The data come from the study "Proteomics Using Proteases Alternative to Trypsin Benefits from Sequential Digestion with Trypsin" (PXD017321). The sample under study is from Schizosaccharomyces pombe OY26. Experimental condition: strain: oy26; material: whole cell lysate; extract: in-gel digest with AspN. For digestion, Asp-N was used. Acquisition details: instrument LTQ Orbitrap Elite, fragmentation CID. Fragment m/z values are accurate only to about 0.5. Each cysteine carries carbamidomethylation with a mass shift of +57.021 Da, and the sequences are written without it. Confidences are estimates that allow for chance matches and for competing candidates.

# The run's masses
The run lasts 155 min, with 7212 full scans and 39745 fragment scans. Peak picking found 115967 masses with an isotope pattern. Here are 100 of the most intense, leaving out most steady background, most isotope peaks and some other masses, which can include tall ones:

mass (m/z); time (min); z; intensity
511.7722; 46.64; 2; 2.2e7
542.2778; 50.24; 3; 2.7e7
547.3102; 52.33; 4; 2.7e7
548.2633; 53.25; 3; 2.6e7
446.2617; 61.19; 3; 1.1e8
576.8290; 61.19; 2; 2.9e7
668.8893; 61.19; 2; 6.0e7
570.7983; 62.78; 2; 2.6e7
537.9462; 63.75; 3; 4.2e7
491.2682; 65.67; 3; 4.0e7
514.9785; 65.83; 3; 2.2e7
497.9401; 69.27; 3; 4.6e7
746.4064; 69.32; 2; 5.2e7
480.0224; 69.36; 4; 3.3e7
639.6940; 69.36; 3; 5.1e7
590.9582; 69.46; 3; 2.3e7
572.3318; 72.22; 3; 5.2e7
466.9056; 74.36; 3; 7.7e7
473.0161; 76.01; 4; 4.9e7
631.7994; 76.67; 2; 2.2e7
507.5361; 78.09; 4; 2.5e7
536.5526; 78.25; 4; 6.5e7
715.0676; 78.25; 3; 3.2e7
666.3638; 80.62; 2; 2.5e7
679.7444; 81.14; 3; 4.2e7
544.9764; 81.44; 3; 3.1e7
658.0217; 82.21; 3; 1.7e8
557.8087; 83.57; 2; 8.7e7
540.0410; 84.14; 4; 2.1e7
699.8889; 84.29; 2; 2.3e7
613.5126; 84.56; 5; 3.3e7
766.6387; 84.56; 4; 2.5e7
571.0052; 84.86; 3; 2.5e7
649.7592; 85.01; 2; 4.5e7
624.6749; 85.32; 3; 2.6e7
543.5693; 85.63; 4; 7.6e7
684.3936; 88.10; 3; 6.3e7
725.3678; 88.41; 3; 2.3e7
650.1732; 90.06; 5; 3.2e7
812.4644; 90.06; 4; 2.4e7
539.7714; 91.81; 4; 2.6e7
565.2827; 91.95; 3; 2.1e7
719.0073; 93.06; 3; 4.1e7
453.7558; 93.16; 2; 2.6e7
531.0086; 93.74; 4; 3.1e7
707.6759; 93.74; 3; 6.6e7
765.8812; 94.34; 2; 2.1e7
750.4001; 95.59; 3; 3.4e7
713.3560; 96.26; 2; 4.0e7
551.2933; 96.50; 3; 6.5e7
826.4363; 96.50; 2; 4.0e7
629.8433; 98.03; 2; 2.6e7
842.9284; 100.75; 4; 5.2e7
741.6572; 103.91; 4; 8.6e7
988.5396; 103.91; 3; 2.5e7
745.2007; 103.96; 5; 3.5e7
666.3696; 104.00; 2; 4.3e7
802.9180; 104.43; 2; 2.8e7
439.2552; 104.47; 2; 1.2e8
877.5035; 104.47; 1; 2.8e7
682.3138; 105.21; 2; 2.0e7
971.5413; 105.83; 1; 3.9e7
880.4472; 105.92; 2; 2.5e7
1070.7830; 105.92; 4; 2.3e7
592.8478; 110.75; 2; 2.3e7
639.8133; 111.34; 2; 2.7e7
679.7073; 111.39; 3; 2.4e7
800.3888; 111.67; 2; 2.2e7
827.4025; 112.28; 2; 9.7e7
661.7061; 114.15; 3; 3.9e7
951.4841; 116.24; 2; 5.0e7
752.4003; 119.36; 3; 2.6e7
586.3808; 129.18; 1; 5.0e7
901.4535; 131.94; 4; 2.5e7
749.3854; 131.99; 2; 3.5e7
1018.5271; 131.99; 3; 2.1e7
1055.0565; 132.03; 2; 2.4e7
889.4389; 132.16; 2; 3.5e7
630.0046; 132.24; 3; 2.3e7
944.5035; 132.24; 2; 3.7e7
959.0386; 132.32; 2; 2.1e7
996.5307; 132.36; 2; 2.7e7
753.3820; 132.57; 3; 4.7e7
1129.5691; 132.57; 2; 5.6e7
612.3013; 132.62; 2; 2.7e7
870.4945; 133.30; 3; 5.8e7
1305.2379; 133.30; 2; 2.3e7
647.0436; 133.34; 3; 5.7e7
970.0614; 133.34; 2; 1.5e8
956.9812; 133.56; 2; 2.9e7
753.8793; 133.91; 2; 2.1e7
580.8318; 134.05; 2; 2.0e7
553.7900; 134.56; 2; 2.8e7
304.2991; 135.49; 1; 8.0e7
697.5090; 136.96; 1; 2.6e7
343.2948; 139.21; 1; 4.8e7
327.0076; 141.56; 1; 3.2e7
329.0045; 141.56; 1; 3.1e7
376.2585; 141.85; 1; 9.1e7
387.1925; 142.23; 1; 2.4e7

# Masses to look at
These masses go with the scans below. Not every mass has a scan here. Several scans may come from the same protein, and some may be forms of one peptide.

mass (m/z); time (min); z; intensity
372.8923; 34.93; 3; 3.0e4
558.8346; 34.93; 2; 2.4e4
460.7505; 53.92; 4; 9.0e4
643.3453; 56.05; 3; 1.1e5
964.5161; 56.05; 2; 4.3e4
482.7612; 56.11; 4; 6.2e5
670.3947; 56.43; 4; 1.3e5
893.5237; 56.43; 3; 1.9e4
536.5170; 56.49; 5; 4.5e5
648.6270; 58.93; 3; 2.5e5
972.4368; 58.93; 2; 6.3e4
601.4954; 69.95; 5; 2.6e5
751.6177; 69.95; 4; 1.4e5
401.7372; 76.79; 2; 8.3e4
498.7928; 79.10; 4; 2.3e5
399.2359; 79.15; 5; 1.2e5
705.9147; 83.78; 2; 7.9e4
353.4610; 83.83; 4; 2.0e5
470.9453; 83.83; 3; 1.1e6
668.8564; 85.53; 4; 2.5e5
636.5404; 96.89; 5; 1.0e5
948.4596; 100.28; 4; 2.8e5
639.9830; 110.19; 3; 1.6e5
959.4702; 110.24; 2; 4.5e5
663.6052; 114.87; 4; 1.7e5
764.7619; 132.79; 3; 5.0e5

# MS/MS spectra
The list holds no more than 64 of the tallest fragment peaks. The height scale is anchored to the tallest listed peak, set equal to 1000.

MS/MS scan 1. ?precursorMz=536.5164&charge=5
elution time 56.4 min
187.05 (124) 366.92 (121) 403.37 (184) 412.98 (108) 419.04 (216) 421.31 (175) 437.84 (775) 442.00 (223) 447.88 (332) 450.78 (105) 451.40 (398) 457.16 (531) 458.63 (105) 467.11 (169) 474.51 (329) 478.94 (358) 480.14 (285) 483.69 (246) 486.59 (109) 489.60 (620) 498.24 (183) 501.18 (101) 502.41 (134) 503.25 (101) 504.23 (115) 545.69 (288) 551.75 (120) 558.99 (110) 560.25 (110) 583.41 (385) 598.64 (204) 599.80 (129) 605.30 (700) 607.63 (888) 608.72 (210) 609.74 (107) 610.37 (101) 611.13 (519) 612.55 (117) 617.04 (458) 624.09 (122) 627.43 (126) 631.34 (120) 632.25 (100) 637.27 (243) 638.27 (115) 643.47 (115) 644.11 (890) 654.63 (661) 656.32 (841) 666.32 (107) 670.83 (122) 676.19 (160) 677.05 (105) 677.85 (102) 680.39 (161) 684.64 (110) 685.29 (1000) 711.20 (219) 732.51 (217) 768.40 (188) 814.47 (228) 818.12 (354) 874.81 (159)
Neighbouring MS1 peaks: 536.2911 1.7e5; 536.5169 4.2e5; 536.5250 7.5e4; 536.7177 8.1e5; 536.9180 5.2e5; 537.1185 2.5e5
Peptide: DAKKAEKLRQSLPPALTVTEVGKKA
P(correct): 0.99
Alternative assignments: none in contention
Source protein: Large ribosomal subunit protein eL38B (rpl3802, Q09900)
Labelled peaks: 403.37 [y4], 502.41 [y5], 631.34 [y6], 732.51 [y7], 366.92 [y7^2+], 558.99 [y11^2+], 607.63 [y12^2+], 656.32 [y13^2+], 437.84 [y13^3+], 187.05 [b2], 643.47 [b6], 685.29 [b12^2+], 457.16 [b12^3+], 489.60 [b13^3+], 583.41 [b16^3+], 617.04 [b17^3+], 814.47 [y8-17]

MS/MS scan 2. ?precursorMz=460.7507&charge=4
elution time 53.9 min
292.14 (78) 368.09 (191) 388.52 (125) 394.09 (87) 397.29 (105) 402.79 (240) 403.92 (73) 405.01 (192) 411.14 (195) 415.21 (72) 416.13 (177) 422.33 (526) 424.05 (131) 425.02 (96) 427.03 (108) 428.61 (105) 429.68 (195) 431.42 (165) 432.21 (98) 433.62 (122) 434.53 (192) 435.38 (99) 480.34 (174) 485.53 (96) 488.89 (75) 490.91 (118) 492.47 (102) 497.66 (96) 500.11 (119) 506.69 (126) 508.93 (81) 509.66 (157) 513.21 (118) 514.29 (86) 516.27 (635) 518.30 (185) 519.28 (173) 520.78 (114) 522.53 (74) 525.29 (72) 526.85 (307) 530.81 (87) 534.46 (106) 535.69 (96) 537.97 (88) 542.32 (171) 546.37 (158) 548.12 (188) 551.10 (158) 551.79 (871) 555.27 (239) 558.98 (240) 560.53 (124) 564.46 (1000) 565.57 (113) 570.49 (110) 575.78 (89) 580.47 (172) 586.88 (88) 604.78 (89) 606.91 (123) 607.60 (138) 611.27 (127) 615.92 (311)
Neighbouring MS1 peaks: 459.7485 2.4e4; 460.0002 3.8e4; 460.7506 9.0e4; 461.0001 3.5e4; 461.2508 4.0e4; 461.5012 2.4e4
Peptide: unknown

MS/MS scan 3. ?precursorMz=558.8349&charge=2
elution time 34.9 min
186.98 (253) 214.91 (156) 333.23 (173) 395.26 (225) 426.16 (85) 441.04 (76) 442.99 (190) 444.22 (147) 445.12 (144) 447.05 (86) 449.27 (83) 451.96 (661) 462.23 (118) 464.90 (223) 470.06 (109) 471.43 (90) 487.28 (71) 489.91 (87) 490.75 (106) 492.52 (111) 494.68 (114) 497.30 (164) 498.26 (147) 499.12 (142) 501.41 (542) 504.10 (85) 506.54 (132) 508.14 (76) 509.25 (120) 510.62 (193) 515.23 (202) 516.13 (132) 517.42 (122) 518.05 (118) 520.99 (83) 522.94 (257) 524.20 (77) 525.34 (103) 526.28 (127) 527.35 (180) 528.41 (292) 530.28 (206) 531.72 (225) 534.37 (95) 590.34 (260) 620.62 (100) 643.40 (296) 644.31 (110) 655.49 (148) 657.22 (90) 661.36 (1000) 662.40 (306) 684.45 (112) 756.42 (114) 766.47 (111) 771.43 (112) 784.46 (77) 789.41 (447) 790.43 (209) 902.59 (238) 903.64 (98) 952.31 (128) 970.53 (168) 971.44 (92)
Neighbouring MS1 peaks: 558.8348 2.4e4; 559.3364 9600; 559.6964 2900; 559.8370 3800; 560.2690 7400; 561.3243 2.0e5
Peptide: DVLKAKESVK
P(correct): 0.99
Alternative assignments: none in contention
Source protein: rDNA transcriptional regulator pol5 (pol5, O60094)
Labelled peaks: 333.23 [y3], 462.23 [y4], 590.34 [y5], 661.36 [y6], 789.41 [y7], 395.26 [y7^2+], 902.59 [y8], 451.96 [y8^2+], 501.41 [y9^2+], 527.35 [b5], 655.49 [b6], 784.46 [b7], 970.53 [b9], 643.40 [y6-18], 771.43 [y7-18], 509.25 [b5-18], 766.47 [b7-18], 662.40 [y6 13C], 790.43 [y7 13C], 903.64 [y8 13C], 971.44 [b9 13C]

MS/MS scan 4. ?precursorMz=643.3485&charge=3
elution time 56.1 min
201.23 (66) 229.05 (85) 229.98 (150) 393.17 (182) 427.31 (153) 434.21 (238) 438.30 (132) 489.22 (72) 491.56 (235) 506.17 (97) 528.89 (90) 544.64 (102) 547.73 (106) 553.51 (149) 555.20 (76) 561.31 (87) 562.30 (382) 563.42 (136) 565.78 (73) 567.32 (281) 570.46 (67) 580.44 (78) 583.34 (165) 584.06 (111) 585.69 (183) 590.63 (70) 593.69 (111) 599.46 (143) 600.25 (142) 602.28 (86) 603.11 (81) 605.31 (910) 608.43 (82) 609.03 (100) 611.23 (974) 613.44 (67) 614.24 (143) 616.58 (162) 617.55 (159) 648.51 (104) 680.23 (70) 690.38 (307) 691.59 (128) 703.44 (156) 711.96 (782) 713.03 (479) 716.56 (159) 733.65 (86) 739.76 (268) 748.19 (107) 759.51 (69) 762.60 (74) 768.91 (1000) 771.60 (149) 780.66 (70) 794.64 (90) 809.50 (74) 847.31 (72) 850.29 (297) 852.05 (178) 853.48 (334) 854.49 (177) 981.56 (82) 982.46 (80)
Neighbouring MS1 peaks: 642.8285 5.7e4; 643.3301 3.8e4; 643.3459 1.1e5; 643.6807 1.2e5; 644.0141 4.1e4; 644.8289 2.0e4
Peptide: DNYIKEAIKYQKSRTA
P(correct): 0.99
Alternative assignments: none in contention
Source protein: Carbamoyl phosphate synthase arginine-specific small chain (arg5, O60060)
Labelled peaks: 434.21 [y4], 562.30 [y5], 690.38 [y6], 853.48 [y7], 427.31 [y7^2+], 981.56 [y8], 491.56 [y8^2+], 547.73 [y9^2+], 583.34 [y10^2+], 711.96 [y12^2+], 768.91 [y13^2+], 850.29 [y14^2+], 567.32 [y14^3+], 605.31 [y15^3+], 229.98 [b2], 393.17 [b3], 506.17 [b4], 748.19 [b12^2+], 759.51 [y13-18^2+], 489.22 [b4-17], 563.42 [y5 13C], 854.49 [y7 13C]

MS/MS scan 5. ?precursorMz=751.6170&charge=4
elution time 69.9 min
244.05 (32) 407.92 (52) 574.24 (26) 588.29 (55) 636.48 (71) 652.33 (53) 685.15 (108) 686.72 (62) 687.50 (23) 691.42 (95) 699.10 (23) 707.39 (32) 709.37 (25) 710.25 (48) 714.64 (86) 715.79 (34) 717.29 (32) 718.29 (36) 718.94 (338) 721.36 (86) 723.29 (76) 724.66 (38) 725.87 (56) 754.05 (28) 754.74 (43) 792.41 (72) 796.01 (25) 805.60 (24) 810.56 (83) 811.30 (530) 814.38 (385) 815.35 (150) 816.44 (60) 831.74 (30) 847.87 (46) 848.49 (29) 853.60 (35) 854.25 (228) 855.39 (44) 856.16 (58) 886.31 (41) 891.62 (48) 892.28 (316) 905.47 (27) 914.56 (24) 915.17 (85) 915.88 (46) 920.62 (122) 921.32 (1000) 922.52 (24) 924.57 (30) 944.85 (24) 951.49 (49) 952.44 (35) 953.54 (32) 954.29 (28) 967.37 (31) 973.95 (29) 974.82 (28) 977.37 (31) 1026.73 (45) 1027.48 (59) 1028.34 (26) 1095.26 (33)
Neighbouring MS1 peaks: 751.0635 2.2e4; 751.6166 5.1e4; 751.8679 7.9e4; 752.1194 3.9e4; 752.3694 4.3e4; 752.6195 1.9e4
Peptide: DQSNEGIAHVSRPISSVQFHPEARGGPM
P(correct): 0.99
Alternative assignments: none in contention
Source protein: Carbamoyl phosphate synthase arginine-specific small chain (arg5, O60060)
Labelled peaks: 588.29 [y6], 717.29 [y7], 814.38 [y8], 951.49 [y9], 854.25 [y24^3+], 892.28 [y25^3+], 244.05 [b2], 574.24 [b5], 685.15 [b19^3+ or y19^3+], 915.17 [y26-18^3+ or y26-17^3+]

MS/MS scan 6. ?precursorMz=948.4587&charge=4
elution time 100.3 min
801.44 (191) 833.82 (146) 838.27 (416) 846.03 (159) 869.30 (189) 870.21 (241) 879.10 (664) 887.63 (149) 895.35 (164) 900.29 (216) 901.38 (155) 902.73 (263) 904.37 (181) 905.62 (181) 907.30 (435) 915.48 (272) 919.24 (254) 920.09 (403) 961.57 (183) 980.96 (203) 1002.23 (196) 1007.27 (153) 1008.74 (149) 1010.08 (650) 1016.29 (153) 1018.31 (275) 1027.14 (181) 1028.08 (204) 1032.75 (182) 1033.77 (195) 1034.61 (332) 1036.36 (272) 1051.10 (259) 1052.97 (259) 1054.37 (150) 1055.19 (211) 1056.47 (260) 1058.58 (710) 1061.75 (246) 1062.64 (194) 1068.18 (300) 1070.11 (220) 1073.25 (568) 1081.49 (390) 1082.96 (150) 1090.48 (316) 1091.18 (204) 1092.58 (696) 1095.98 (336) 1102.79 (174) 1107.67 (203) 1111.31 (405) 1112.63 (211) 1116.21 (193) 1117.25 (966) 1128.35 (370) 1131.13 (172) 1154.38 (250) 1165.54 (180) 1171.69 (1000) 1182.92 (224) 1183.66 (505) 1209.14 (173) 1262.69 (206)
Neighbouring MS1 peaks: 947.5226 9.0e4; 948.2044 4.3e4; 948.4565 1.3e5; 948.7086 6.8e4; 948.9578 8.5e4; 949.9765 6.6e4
Peptide: DQSNEGIAHVSRPISSVQFHPEARGGPMDTFYLF at M+1
P(correct): 0.90
Alternative assignments: none in contention
Source protein: Carbamoyl phosphate synthase arginine-specific small chain (arg5, O60060)
Labelled peaks: 1090.48 [y9], 1007.27 [y17^2+], 1056.47 [y18^2+], 1073.25 [y29^3+], 1027.14 [b19^2+], 1095.98 [b20^2+], 920.09 [b26^3+], 1068.18 [b30^3+]

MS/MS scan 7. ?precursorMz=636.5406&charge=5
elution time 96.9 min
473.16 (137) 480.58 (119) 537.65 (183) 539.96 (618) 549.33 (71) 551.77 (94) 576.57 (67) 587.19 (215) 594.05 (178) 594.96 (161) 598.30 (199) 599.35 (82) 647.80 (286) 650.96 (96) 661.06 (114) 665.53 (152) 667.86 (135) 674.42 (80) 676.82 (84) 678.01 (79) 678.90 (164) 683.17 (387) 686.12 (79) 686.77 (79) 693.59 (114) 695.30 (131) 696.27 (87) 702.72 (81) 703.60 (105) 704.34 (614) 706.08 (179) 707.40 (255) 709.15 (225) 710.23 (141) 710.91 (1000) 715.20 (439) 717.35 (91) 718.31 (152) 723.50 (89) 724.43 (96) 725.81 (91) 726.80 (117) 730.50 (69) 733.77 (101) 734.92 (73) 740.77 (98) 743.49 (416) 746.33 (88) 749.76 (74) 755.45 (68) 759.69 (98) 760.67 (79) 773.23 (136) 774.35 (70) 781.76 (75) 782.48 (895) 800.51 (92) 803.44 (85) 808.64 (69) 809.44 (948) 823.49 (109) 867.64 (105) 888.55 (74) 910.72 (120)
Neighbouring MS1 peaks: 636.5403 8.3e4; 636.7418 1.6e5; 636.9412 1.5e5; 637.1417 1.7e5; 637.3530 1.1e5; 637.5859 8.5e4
Peptide: DPSYKQQILIFTQPLIGNYGVPDCKKR
P(correct): 0.75
Alternative assignments: none in contention
Source protein: Carbamoyl phosphate synthase arginine-specific small chain (arg5, O60060), if the peptide is right
Labelled peaks: 803.44 [y6], 539.96 [y14^3+], 594.05 [b10^2+]

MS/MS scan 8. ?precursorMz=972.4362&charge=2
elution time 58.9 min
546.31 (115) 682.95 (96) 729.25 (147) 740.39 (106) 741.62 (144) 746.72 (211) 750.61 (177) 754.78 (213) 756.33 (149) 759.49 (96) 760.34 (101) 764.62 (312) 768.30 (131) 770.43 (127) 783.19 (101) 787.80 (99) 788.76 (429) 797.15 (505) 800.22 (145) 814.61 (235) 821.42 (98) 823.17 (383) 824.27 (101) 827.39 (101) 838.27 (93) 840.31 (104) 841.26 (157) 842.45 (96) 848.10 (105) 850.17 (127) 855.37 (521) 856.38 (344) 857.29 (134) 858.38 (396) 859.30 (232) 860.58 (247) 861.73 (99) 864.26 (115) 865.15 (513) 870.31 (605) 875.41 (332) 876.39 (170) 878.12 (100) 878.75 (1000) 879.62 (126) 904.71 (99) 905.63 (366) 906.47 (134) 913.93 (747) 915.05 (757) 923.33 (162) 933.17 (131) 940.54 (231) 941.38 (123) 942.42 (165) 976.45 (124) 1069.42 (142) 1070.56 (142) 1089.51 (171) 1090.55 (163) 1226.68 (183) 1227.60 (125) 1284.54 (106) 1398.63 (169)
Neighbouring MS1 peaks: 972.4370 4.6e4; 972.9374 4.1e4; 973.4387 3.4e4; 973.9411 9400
Peptide: DIASGNCHITSQNHGYAV
P(correct): 0.99
Alternative assignments: none in contention
Source protein: Carbamoyl phosphate synthase arginine-specific small chain (arg5, O60060)
Labelled peaks: 546.31 [y5], 875.41 [y8], 976.45 [y9], 1089.51 [y10], 1226.68 [y11], 823.17 [y15^2+], 915.05 [y17^2+], 855.37 [b8], 1069.42 [b10], 1284.54 [b12], 1398.63 [b13], 797.15 [b15^2+], 913.93 [b17^2+], 838.27 [b8-17], 827.39 [a8], 770.43 [y7-18 or y14-18^2+], 858.38 [y16^2+ or y8-17], 856.38 [b8 13C], 876.39 [y8 13C], 1227.60 [y11 13C]

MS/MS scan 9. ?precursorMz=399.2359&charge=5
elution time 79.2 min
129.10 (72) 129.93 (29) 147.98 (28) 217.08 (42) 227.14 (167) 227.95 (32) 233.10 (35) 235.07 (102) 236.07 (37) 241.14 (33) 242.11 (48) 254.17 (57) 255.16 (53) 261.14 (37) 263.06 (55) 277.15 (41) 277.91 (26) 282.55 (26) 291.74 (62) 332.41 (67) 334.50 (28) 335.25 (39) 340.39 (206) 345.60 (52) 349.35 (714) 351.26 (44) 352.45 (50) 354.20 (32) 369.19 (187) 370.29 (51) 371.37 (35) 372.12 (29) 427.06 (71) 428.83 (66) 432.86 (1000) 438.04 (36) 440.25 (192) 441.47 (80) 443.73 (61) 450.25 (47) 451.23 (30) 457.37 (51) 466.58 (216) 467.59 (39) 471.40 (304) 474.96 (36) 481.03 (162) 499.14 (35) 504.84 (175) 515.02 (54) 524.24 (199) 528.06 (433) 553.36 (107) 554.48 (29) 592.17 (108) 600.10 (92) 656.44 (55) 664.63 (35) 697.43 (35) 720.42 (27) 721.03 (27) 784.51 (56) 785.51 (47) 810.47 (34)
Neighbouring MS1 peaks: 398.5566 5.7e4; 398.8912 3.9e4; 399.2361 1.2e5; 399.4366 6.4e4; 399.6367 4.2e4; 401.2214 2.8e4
Peptide: PRQVTDIKLFLQLAHRG
P(correct): 0.99
Alternative assignments: none in contention
Source protein: Large ribosomal subunit protein eL38B (rpl3802, Q09900)
Labelled peaks: 369.19 [y3], 440.25 [y4], 553.36 [y5], 471.40 [y8^2+], 528.06 [y9^2+], 592.17 [y10^2+], 432.86 [y11^3+], 504.84 [y13^3+], 254.17 [b2], 349.35 [b6^2+], 810.47 [b7], 600.10 [b10^2+], 656.44 [b11^2+], 720.42 [b12^2+], 340.39 [b6-18^2+], 354.20 [a3], 370.29 [y3 13C], 554.48 [y5 13C]

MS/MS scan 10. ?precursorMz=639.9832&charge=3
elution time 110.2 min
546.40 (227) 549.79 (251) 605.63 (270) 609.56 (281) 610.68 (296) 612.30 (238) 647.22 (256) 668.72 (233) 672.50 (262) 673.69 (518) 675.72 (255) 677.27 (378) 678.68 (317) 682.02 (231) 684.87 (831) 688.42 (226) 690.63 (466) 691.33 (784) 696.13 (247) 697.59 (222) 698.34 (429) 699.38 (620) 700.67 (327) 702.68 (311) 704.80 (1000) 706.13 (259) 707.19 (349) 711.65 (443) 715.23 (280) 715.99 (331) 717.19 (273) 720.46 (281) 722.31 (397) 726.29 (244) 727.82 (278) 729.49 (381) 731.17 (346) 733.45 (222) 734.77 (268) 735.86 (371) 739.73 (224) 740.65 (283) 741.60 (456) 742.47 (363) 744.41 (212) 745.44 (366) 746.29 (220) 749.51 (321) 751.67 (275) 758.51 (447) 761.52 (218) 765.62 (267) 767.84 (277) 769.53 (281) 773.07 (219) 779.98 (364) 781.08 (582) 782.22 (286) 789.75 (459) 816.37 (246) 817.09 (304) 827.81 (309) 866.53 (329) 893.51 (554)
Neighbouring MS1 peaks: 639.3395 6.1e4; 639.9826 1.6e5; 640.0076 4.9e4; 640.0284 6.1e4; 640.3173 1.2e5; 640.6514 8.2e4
Peptide: DASTLPAEWKATWTNLN
P(correct): 0.90
Alternative assignments: none in contention
Source protein: Carbamoyl phosphate synthase arginine-specific small chain (arg5, O60060)
Labelled peaks: 647.22 [y5], 715.99 [y12^2+], 866.53 [y15^2+], 729.49 [b13^2+], 779.98 [b14^2+], 893.51 [b16^2+]

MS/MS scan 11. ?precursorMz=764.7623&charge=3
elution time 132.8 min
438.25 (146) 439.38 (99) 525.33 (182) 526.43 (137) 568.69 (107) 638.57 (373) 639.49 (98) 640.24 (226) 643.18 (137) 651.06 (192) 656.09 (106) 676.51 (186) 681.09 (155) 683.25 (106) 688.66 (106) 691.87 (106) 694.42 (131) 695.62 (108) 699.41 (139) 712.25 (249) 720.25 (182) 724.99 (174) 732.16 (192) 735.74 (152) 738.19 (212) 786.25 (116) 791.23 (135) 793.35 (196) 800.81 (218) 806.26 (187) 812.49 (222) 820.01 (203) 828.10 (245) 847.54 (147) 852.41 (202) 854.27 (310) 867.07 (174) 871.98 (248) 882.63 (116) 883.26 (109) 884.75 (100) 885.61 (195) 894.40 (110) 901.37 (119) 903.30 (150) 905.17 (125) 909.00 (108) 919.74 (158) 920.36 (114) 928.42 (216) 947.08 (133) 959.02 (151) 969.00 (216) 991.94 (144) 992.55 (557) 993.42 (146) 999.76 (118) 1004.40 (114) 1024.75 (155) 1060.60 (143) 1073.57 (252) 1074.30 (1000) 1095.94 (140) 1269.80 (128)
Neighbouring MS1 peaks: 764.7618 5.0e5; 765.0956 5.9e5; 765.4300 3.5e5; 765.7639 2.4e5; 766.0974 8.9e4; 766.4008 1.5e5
Peptide: MLLPIIMLTSGVANTVLSKYQ
P(correct): 0.99
Alternative assignments: none in contention
Source protein: Uncharacterized protein C12G12.12 (SPAC12G12.12, Q09875)
Labelled peaks: 438.25 [y3], 525.33 [y4], 638.57 [y5], 919.74 [y17^2+], 1024.75 [y19^2+], 812.49 [b7], 1269.80 [b12], 828.10 [b16^2+], 884.75 [b17^2+], 928.42 [b18^2+], 992.55 [b19^2+], 1073.57 [b20^2+], 854.27 [y16-18^2+], 639.49 [y5 13C]

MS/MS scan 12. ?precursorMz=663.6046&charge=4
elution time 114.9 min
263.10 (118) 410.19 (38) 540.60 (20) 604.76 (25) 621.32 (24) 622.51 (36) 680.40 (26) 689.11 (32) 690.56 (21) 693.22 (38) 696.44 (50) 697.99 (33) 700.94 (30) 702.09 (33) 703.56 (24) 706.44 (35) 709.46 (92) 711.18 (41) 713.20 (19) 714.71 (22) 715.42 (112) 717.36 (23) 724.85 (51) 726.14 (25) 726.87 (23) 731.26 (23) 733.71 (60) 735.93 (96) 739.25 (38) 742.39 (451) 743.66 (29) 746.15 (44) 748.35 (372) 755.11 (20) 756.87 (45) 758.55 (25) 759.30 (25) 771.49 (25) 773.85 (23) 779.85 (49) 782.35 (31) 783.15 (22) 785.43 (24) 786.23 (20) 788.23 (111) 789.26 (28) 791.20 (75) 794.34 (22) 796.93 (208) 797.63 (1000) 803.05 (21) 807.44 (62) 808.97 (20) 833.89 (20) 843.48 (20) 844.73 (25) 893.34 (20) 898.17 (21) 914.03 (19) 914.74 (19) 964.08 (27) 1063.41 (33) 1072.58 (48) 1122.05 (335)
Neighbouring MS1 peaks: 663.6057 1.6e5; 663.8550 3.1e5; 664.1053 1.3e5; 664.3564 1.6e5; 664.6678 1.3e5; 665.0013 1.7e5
Peptide: DCGVKENILRSLVSRGASVTVFPF
P(correct): 0.99
Alternative assignments: none in contention
Source protein: Carbamoyl phosphate synthase arginine-specific small chain (arg5, O60060)
Labelled peaks: 263.10 [y2], 410.19 [y3], 709.46 [y6], 690.56 [y13^2+], 715.42 [b20^3+], 1122.05 [b21^2+], 748.35 [b21^3+]

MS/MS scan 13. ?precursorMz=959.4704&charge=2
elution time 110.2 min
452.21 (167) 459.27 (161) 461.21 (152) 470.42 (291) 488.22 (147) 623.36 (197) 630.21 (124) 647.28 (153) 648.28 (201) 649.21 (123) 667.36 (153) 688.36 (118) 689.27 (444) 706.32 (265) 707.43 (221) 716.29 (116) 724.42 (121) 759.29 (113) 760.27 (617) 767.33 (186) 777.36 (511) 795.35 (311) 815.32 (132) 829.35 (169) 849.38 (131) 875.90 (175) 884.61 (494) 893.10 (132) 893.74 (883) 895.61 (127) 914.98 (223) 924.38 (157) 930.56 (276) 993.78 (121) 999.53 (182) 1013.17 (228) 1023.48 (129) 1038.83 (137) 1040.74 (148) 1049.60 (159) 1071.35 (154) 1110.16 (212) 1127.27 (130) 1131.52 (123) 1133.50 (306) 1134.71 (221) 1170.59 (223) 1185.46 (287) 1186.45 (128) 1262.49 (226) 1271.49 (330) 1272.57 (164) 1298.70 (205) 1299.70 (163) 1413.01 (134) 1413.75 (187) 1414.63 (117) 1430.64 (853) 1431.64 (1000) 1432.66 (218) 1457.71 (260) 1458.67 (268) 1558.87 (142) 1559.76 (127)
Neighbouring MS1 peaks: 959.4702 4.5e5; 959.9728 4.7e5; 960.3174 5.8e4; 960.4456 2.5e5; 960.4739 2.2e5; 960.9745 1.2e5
Peptide: DASTLPAEWKATWTNLN
P(correct): 0.99
Alternative assignments: none in contention
Source protein: Carbamoyl phosphate synthase arginine-specific small chain (arg5, O60060)
Labelled peaks: 461.21 [y4], 647.28 [y5], 1133.50 [y9], 1262.49 [y10], 667.36 [y11^2+], 1430.64 [y12], 488.22 [b5], 1170.59 [b11], 1271.49 [b12], 1457.71 [b13], 1558.87 [b14], 893.74 [b16^2+], 630.21 [y5-17], 767.33 [b8-18], 1272.57 [b12 13C], 1458.67 [b13 13C], 1559.76 [b14 13C]

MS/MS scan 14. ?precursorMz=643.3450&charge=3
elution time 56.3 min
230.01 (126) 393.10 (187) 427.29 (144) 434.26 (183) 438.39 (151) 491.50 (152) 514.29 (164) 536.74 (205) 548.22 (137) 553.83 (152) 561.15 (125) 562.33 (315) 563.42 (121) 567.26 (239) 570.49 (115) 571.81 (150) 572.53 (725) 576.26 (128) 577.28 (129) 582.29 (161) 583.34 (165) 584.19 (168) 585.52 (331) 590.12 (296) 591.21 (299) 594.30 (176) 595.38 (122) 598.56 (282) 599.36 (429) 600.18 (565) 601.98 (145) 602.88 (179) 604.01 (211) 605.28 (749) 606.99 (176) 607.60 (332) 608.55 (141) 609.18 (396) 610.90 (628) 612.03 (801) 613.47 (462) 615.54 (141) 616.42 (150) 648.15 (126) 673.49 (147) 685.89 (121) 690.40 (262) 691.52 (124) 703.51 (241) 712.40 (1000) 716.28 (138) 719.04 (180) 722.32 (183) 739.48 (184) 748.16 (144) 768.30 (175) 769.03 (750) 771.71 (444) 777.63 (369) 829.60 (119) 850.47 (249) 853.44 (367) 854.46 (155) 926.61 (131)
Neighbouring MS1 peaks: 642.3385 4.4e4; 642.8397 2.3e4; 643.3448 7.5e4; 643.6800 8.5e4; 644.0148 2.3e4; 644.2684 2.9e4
Same precursor as scan 4 and at about the same time. Recurring here: scan 4's y5, y6, y7, y8^2+, y9^2+, y10^2+, y12^2+ and y15^3+.
Peptide: DNYIKEAIKYQKSRTA
P(correct): 0.99
Alternative assignments: none in contention
Source protein: Carbamoyl phosphate synthase arginine-specific small chain (arg5, O60060)
Labelled peaks: 434.26 [y4], 562.33 [y5], 690.40 [y6], 853.44 [y7], 491.50 [y8^2+], 548.22 [y9^2+], 583.34 [y10^2+], 648.15 [y11^2+], 712.40 [y12^2+], 605.28 [y15^3+], 230.01 [b2], 393.10 [b3], 748.16 [b12^2+], 563.42 [y5 13C], 691.52 [y6 13C], 854.46 [y7 13C]

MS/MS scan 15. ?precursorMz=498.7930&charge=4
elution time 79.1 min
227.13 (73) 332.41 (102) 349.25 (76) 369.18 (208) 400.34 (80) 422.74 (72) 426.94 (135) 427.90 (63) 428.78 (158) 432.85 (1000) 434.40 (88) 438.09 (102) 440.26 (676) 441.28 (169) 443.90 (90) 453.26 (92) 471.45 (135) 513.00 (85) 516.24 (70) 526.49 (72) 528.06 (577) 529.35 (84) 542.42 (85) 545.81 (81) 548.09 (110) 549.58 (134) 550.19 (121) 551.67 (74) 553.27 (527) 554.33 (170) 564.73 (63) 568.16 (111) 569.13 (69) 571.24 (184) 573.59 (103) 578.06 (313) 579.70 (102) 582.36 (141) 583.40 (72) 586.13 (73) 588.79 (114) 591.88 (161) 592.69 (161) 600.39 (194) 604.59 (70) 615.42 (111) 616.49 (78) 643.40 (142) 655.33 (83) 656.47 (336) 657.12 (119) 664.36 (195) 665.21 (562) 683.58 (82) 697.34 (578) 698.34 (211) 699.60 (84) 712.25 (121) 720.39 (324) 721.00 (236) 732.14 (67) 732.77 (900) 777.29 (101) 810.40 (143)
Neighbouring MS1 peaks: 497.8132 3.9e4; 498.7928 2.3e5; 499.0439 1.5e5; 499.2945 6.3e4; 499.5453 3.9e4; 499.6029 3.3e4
Same neutral mass as scan 9, at another charge and at about the same time. The peaks in common include that scan's b12^2+, y3, y4, y5, y8^2+, y9^2+, y10^2+ and y11^3+.
Peptide: PRQVTDIKLFLQLAHRG
P(correct): 0.99
Alternative assignments: none in contention
Source protein: Large ribosomal subunit protein eL38B (rpl3802, Q09900)
Labelled peaks: 369.18 [y3], 440.26 [y4], 553.27 [y5], 471.45 [y8^2+], 528.06 [y9^2+], 591.88 [y10^2+], 432.85 [y11^3+], 582.36 [b5], 697.34 [b6], 349.25 [b6^2+], 810.40 [b7], 526.49 [b9^2+], 656.47 [b11^2+], 720.39 [b12^2+], 664.36 [y6-17], 453.26 [a4], 441.28 [y4 13C], 554.33 [y5 13C], 583.40 [b5 13C], 698.34 [b6 13C]

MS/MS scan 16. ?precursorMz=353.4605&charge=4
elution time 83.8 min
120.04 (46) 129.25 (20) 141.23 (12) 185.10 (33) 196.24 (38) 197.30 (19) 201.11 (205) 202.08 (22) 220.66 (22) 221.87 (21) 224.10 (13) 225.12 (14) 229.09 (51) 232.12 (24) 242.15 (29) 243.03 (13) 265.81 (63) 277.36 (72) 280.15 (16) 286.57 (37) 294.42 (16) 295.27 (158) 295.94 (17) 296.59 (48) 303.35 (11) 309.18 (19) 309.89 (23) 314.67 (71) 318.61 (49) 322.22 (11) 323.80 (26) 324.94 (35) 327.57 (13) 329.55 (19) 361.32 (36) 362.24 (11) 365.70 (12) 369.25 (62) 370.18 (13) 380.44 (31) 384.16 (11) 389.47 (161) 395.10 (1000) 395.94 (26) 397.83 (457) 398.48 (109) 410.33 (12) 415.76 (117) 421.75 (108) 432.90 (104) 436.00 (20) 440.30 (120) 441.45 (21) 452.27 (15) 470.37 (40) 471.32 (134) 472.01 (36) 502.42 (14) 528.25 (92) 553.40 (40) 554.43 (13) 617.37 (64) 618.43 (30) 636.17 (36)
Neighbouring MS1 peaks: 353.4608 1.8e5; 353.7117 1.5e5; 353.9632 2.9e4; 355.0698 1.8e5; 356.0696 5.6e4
Against scan 15, the neutral mass is about 581.33 Da lighter. The peaks in common include that scan's y3, y4, y5, y8^2+, y9^2+ and y11^3+. Moved by the same mass: scan 15's b7 to 229.09 (b2 here).
Peptide: DIKLFLQLAHRG
P(correct): 0.99
Alternative assignments: none in contention
Source protein: Large ribosomal subunit protein eL38B (rpl3802, Q09900)
Labelled peaks: 232.12 [y2], 369.25 [y3], 440.30 [y4], 553.40 [y5], 397.83 [y7^2+], 471.32 [y8^2+], 528.25 [y9^2+], 395.10 [y10^3+], 432.90 [y11^3+], 229.09 [b2], 470.37 [b4], 617.37 [b5], 201.11 [a2], 389.47 [y7-17^2+ or y10-17^3+], 120.04 [immonium F], 370.18 [y3 13C], 441.45 [y4 13C], 554.43 [y5 13C], 618.43 [b5 13C]

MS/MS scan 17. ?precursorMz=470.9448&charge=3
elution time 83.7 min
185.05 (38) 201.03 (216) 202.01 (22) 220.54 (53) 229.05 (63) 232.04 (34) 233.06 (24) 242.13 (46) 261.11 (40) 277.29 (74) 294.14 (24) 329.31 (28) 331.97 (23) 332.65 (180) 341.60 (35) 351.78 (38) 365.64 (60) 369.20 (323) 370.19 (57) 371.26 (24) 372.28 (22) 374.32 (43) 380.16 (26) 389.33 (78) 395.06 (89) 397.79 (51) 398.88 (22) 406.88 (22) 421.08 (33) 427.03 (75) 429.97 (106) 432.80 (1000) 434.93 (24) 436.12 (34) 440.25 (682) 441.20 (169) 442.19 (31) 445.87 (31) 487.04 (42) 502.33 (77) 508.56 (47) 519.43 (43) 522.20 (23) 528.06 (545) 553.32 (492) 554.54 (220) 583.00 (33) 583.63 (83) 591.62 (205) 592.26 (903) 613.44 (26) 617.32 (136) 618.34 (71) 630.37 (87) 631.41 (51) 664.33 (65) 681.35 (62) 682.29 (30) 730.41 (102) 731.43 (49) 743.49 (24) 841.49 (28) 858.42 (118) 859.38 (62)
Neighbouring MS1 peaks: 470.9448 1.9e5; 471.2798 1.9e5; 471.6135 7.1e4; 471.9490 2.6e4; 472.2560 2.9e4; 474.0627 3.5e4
Same neutral mass as scan 16, in a different charge state and at about the same time. Shared peaks include that scan's y2, y3, y4, y5, y7^2+, y9^2+, y10^3+ and y11^3+.
Peptide: DIKLFLQLAHRG
P(correct): 0.99
Alternative assignments: none in contention
Source protein: Large ribosomal subunit protein eL38B (rpl3802, Q09900)
Labelled peaks: 232.04 [y2], 369.20 [y3], 440.25 [y4], 553.32 [y5], 681.35 [y6], 397.79 [y7^2+], 528.06 [y9^2+], 592.26 [y10^2+], 395.06 [y10^3+], 432.80 [y11^3+], 229.05 [b2], 617.32 [b5], 730.41 [b6], 365.64 [b6^2+], 858.42 [b7], 429.97 [b7^2+], 201.03 [a2], 332.65 [y6-17^2+ or y6-18^2+], 370.19 [y3 13C], 441.20 [y4 13C], 618.34 [b5 13C], 682.29 [y6 13C], 731.43 [b6 13C], 859.38 [b7 13C]

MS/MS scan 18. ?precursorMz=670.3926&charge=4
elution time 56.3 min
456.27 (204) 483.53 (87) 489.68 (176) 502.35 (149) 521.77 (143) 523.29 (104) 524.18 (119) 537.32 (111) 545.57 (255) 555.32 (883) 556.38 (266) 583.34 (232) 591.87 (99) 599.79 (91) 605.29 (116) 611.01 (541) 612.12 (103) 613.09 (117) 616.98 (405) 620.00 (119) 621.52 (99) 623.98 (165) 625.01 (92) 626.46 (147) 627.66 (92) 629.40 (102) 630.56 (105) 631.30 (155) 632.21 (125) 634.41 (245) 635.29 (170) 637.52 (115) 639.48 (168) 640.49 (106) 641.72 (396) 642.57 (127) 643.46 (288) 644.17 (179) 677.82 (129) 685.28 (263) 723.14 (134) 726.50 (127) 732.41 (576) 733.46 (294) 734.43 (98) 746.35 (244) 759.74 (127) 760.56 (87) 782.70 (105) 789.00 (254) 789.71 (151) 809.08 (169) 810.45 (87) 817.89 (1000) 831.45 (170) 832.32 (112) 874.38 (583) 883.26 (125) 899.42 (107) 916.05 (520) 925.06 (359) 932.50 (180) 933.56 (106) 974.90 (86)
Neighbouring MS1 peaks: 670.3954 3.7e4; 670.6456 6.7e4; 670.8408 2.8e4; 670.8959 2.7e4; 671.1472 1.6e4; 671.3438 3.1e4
The same neutral mass as scan 1, in a different charge state and at about the same time. Recurring here: scan 1's b6, b17^3+, y5, y6 and y7.
Peptide: DAKKAEKLRQSLPPALTVTEVGKKA
P(correct): 0.99
Alternative assignments: none in contention
Source protein: Large ribosomal subunit protein eL38B (rpl3802, Q09900)
Labelled peaks: 502.35 [y5], 631.30 [y6], 732.41 [y7], 831.45 [y8], 932.50 [y9], 643.46 [b6], 817.89 [b15^2+], 874.38 [b16^2+], 616.98 [b17^3+], 832.32 [y8 13C], 933.56 [y9 13C]

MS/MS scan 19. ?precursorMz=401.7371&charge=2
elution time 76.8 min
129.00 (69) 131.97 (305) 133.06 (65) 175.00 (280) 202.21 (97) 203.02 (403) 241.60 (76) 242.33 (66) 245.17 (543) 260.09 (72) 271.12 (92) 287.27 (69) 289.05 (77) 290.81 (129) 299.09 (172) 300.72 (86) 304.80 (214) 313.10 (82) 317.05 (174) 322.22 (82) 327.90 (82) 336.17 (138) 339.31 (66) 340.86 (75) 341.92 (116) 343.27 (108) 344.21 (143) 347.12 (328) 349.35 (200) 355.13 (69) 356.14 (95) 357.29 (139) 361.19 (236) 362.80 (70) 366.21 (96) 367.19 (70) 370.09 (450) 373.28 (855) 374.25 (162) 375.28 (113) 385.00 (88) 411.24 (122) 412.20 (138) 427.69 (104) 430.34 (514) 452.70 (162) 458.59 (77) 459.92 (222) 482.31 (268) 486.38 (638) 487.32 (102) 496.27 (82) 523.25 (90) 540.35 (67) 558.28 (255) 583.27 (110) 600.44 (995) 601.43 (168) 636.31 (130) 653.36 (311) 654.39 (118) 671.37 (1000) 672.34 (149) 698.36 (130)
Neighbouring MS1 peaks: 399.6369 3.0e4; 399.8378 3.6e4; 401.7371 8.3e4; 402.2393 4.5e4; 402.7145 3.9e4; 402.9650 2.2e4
Peptide: DSNLKLL
P(correct): 0.98
Alternative assignments: none in contention
Source protein: Probable actin-related protein 8 (SPAC664.02c, Q9US07)
Labelled peaks: 131.97 [y1], 245.17 [y2], 373.28 [y3], 486.38 [y4], 600.44 [y5], 300.72 [y5^2+], 344.21 [y6^2+], 203.02 [b2], 317.05 [b3], 430.34 [b4], 558.28 [b5], 671.37 [b6], 299.09 [b3-18], 412.20 [b4-18], 540.35 [b5-18], 653.36 [b6-18], 175.00 [a2], 289.05 [a3], 374.25 [y3 13C], 487.32 [y4 13C], 601.43 [y5 13C], 672.34 [b6 13C]

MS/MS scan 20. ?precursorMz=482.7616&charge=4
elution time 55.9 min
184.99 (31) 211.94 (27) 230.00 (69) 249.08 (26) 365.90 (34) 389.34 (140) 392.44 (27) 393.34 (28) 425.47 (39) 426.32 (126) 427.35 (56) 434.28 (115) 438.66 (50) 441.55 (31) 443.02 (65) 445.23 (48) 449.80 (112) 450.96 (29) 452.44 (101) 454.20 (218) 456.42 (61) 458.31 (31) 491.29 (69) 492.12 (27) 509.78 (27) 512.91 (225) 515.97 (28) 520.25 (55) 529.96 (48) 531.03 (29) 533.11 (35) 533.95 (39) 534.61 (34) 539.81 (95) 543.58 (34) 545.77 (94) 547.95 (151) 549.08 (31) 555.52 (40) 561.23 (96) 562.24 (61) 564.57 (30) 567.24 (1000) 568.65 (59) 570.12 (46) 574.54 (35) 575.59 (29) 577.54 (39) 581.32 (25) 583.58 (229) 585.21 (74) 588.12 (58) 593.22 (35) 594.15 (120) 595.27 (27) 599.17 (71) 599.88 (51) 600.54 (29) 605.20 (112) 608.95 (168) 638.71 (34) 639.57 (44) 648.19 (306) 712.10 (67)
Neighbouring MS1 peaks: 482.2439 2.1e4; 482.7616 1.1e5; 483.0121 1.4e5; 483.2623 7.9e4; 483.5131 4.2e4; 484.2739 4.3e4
The same neutral mass as scan 14, at another charge and at about the same time. The peaks in common include that scan's b2, y4, y9^2+, y10^2+, y11^2+ and y15^3+.
Peptide: DNYIKEAIKYQKSRTA
P(correct): 0.99
Alternative assignments: none in contention
Source protein: Carbamoyl phosphate synthase arginine-specific small chain (arg5, O60060)
Labelled peaks: 434.28 [y4], 547.95 [y9^2+], 583.58 [y10^2+], 389.34 [y10^3+], 648.19 [y11^2+], 512.91 [y13^3+], 567.24 [y14^3+], 605.20 [y15^3+], 230.00 [b2]

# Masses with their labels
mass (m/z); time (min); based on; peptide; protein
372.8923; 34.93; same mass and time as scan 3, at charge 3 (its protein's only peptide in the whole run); DVLKAKESVK; pol5 (rests on one peptide)
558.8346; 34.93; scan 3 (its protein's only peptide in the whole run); DVLKAKESVK; pol5 (rests on one peptide)
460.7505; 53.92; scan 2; unassigned; -
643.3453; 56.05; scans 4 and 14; DNYIKEAIKYQKSRTA; arg5
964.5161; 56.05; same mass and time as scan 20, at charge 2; DNYIKEAIKYQKSRTA; arg5
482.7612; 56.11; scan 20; DNYIKEAIKYQKSRTA; arg5
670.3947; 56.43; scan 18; DAKKAEKLRQSLPPALTVTEVGKKA; rpl3802
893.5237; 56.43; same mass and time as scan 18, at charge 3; DAKKAEKLRQSLPPALTVTEVGKKA; rpl3802
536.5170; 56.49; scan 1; DAKKAEKLRQSLPPALTVTEVGKKA; rpl3802
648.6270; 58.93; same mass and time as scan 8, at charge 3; DIASGNCHITSQNHGYAV; arg5
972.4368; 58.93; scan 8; DIASGNCHITSQNHGYAV; arg5
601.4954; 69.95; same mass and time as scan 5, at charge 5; DQSNEGIAHVSRPISSVQFHPEARGGPM; arg5
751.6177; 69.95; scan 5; DQSNEGIAHVSRPISSVQFHPEARGGPM; arg5
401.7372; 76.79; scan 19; DSNLKLL; SPAC664.02c
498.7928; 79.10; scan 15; PRQVTDIKLFLQLAHRG; rpl3802
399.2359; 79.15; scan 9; PRQVTDIKLFLQLAHRG; rpl3802
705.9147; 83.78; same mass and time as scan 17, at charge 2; DIKLFLQLAHRG; rpl3802
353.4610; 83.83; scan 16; DIKLFLQLAHRG; rpl3802
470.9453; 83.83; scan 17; DIKLFLQLAHRG; rpl3802
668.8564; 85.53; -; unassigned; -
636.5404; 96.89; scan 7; DPSYKQQILIFTQPLIGNYGVPDCKKR (uncertain); arg5, if the peptide is right
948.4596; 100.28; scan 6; DQSNEGIAHVSRPISSVQFHPEARGGPMDTFYLF at M+1; arg5
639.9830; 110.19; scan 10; DASTLPAEWKATWTNLN; arg5
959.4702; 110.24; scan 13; DASTLPAEWKATWTNLN; arg5
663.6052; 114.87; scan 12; DCGVKENILRSLVSRGASVTVFPF; arg5
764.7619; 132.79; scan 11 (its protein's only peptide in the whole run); MLLPIIMLTSGVANTVLSKYQ; SPAC12G12.12 (rests on one peptide)

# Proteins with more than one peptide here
- Scans 1, 9, 15, 16, 17 and 18: 3 peptides of Large ribosomal subunit protein eL38B (rpl3802, Q09900). These scans cover residues 2-18 and 50-74 of its 74 residues.
- Scans 4, 5, 6, 8, 10, 12, 13, 14 and 20: 6 peptides of Carbamoyl phosphate synthase arginine-specific small chain (arg5, O60060). These scans cover residues 230-253 and 331-415 of its 415 residues. Scan 7 may belong here too.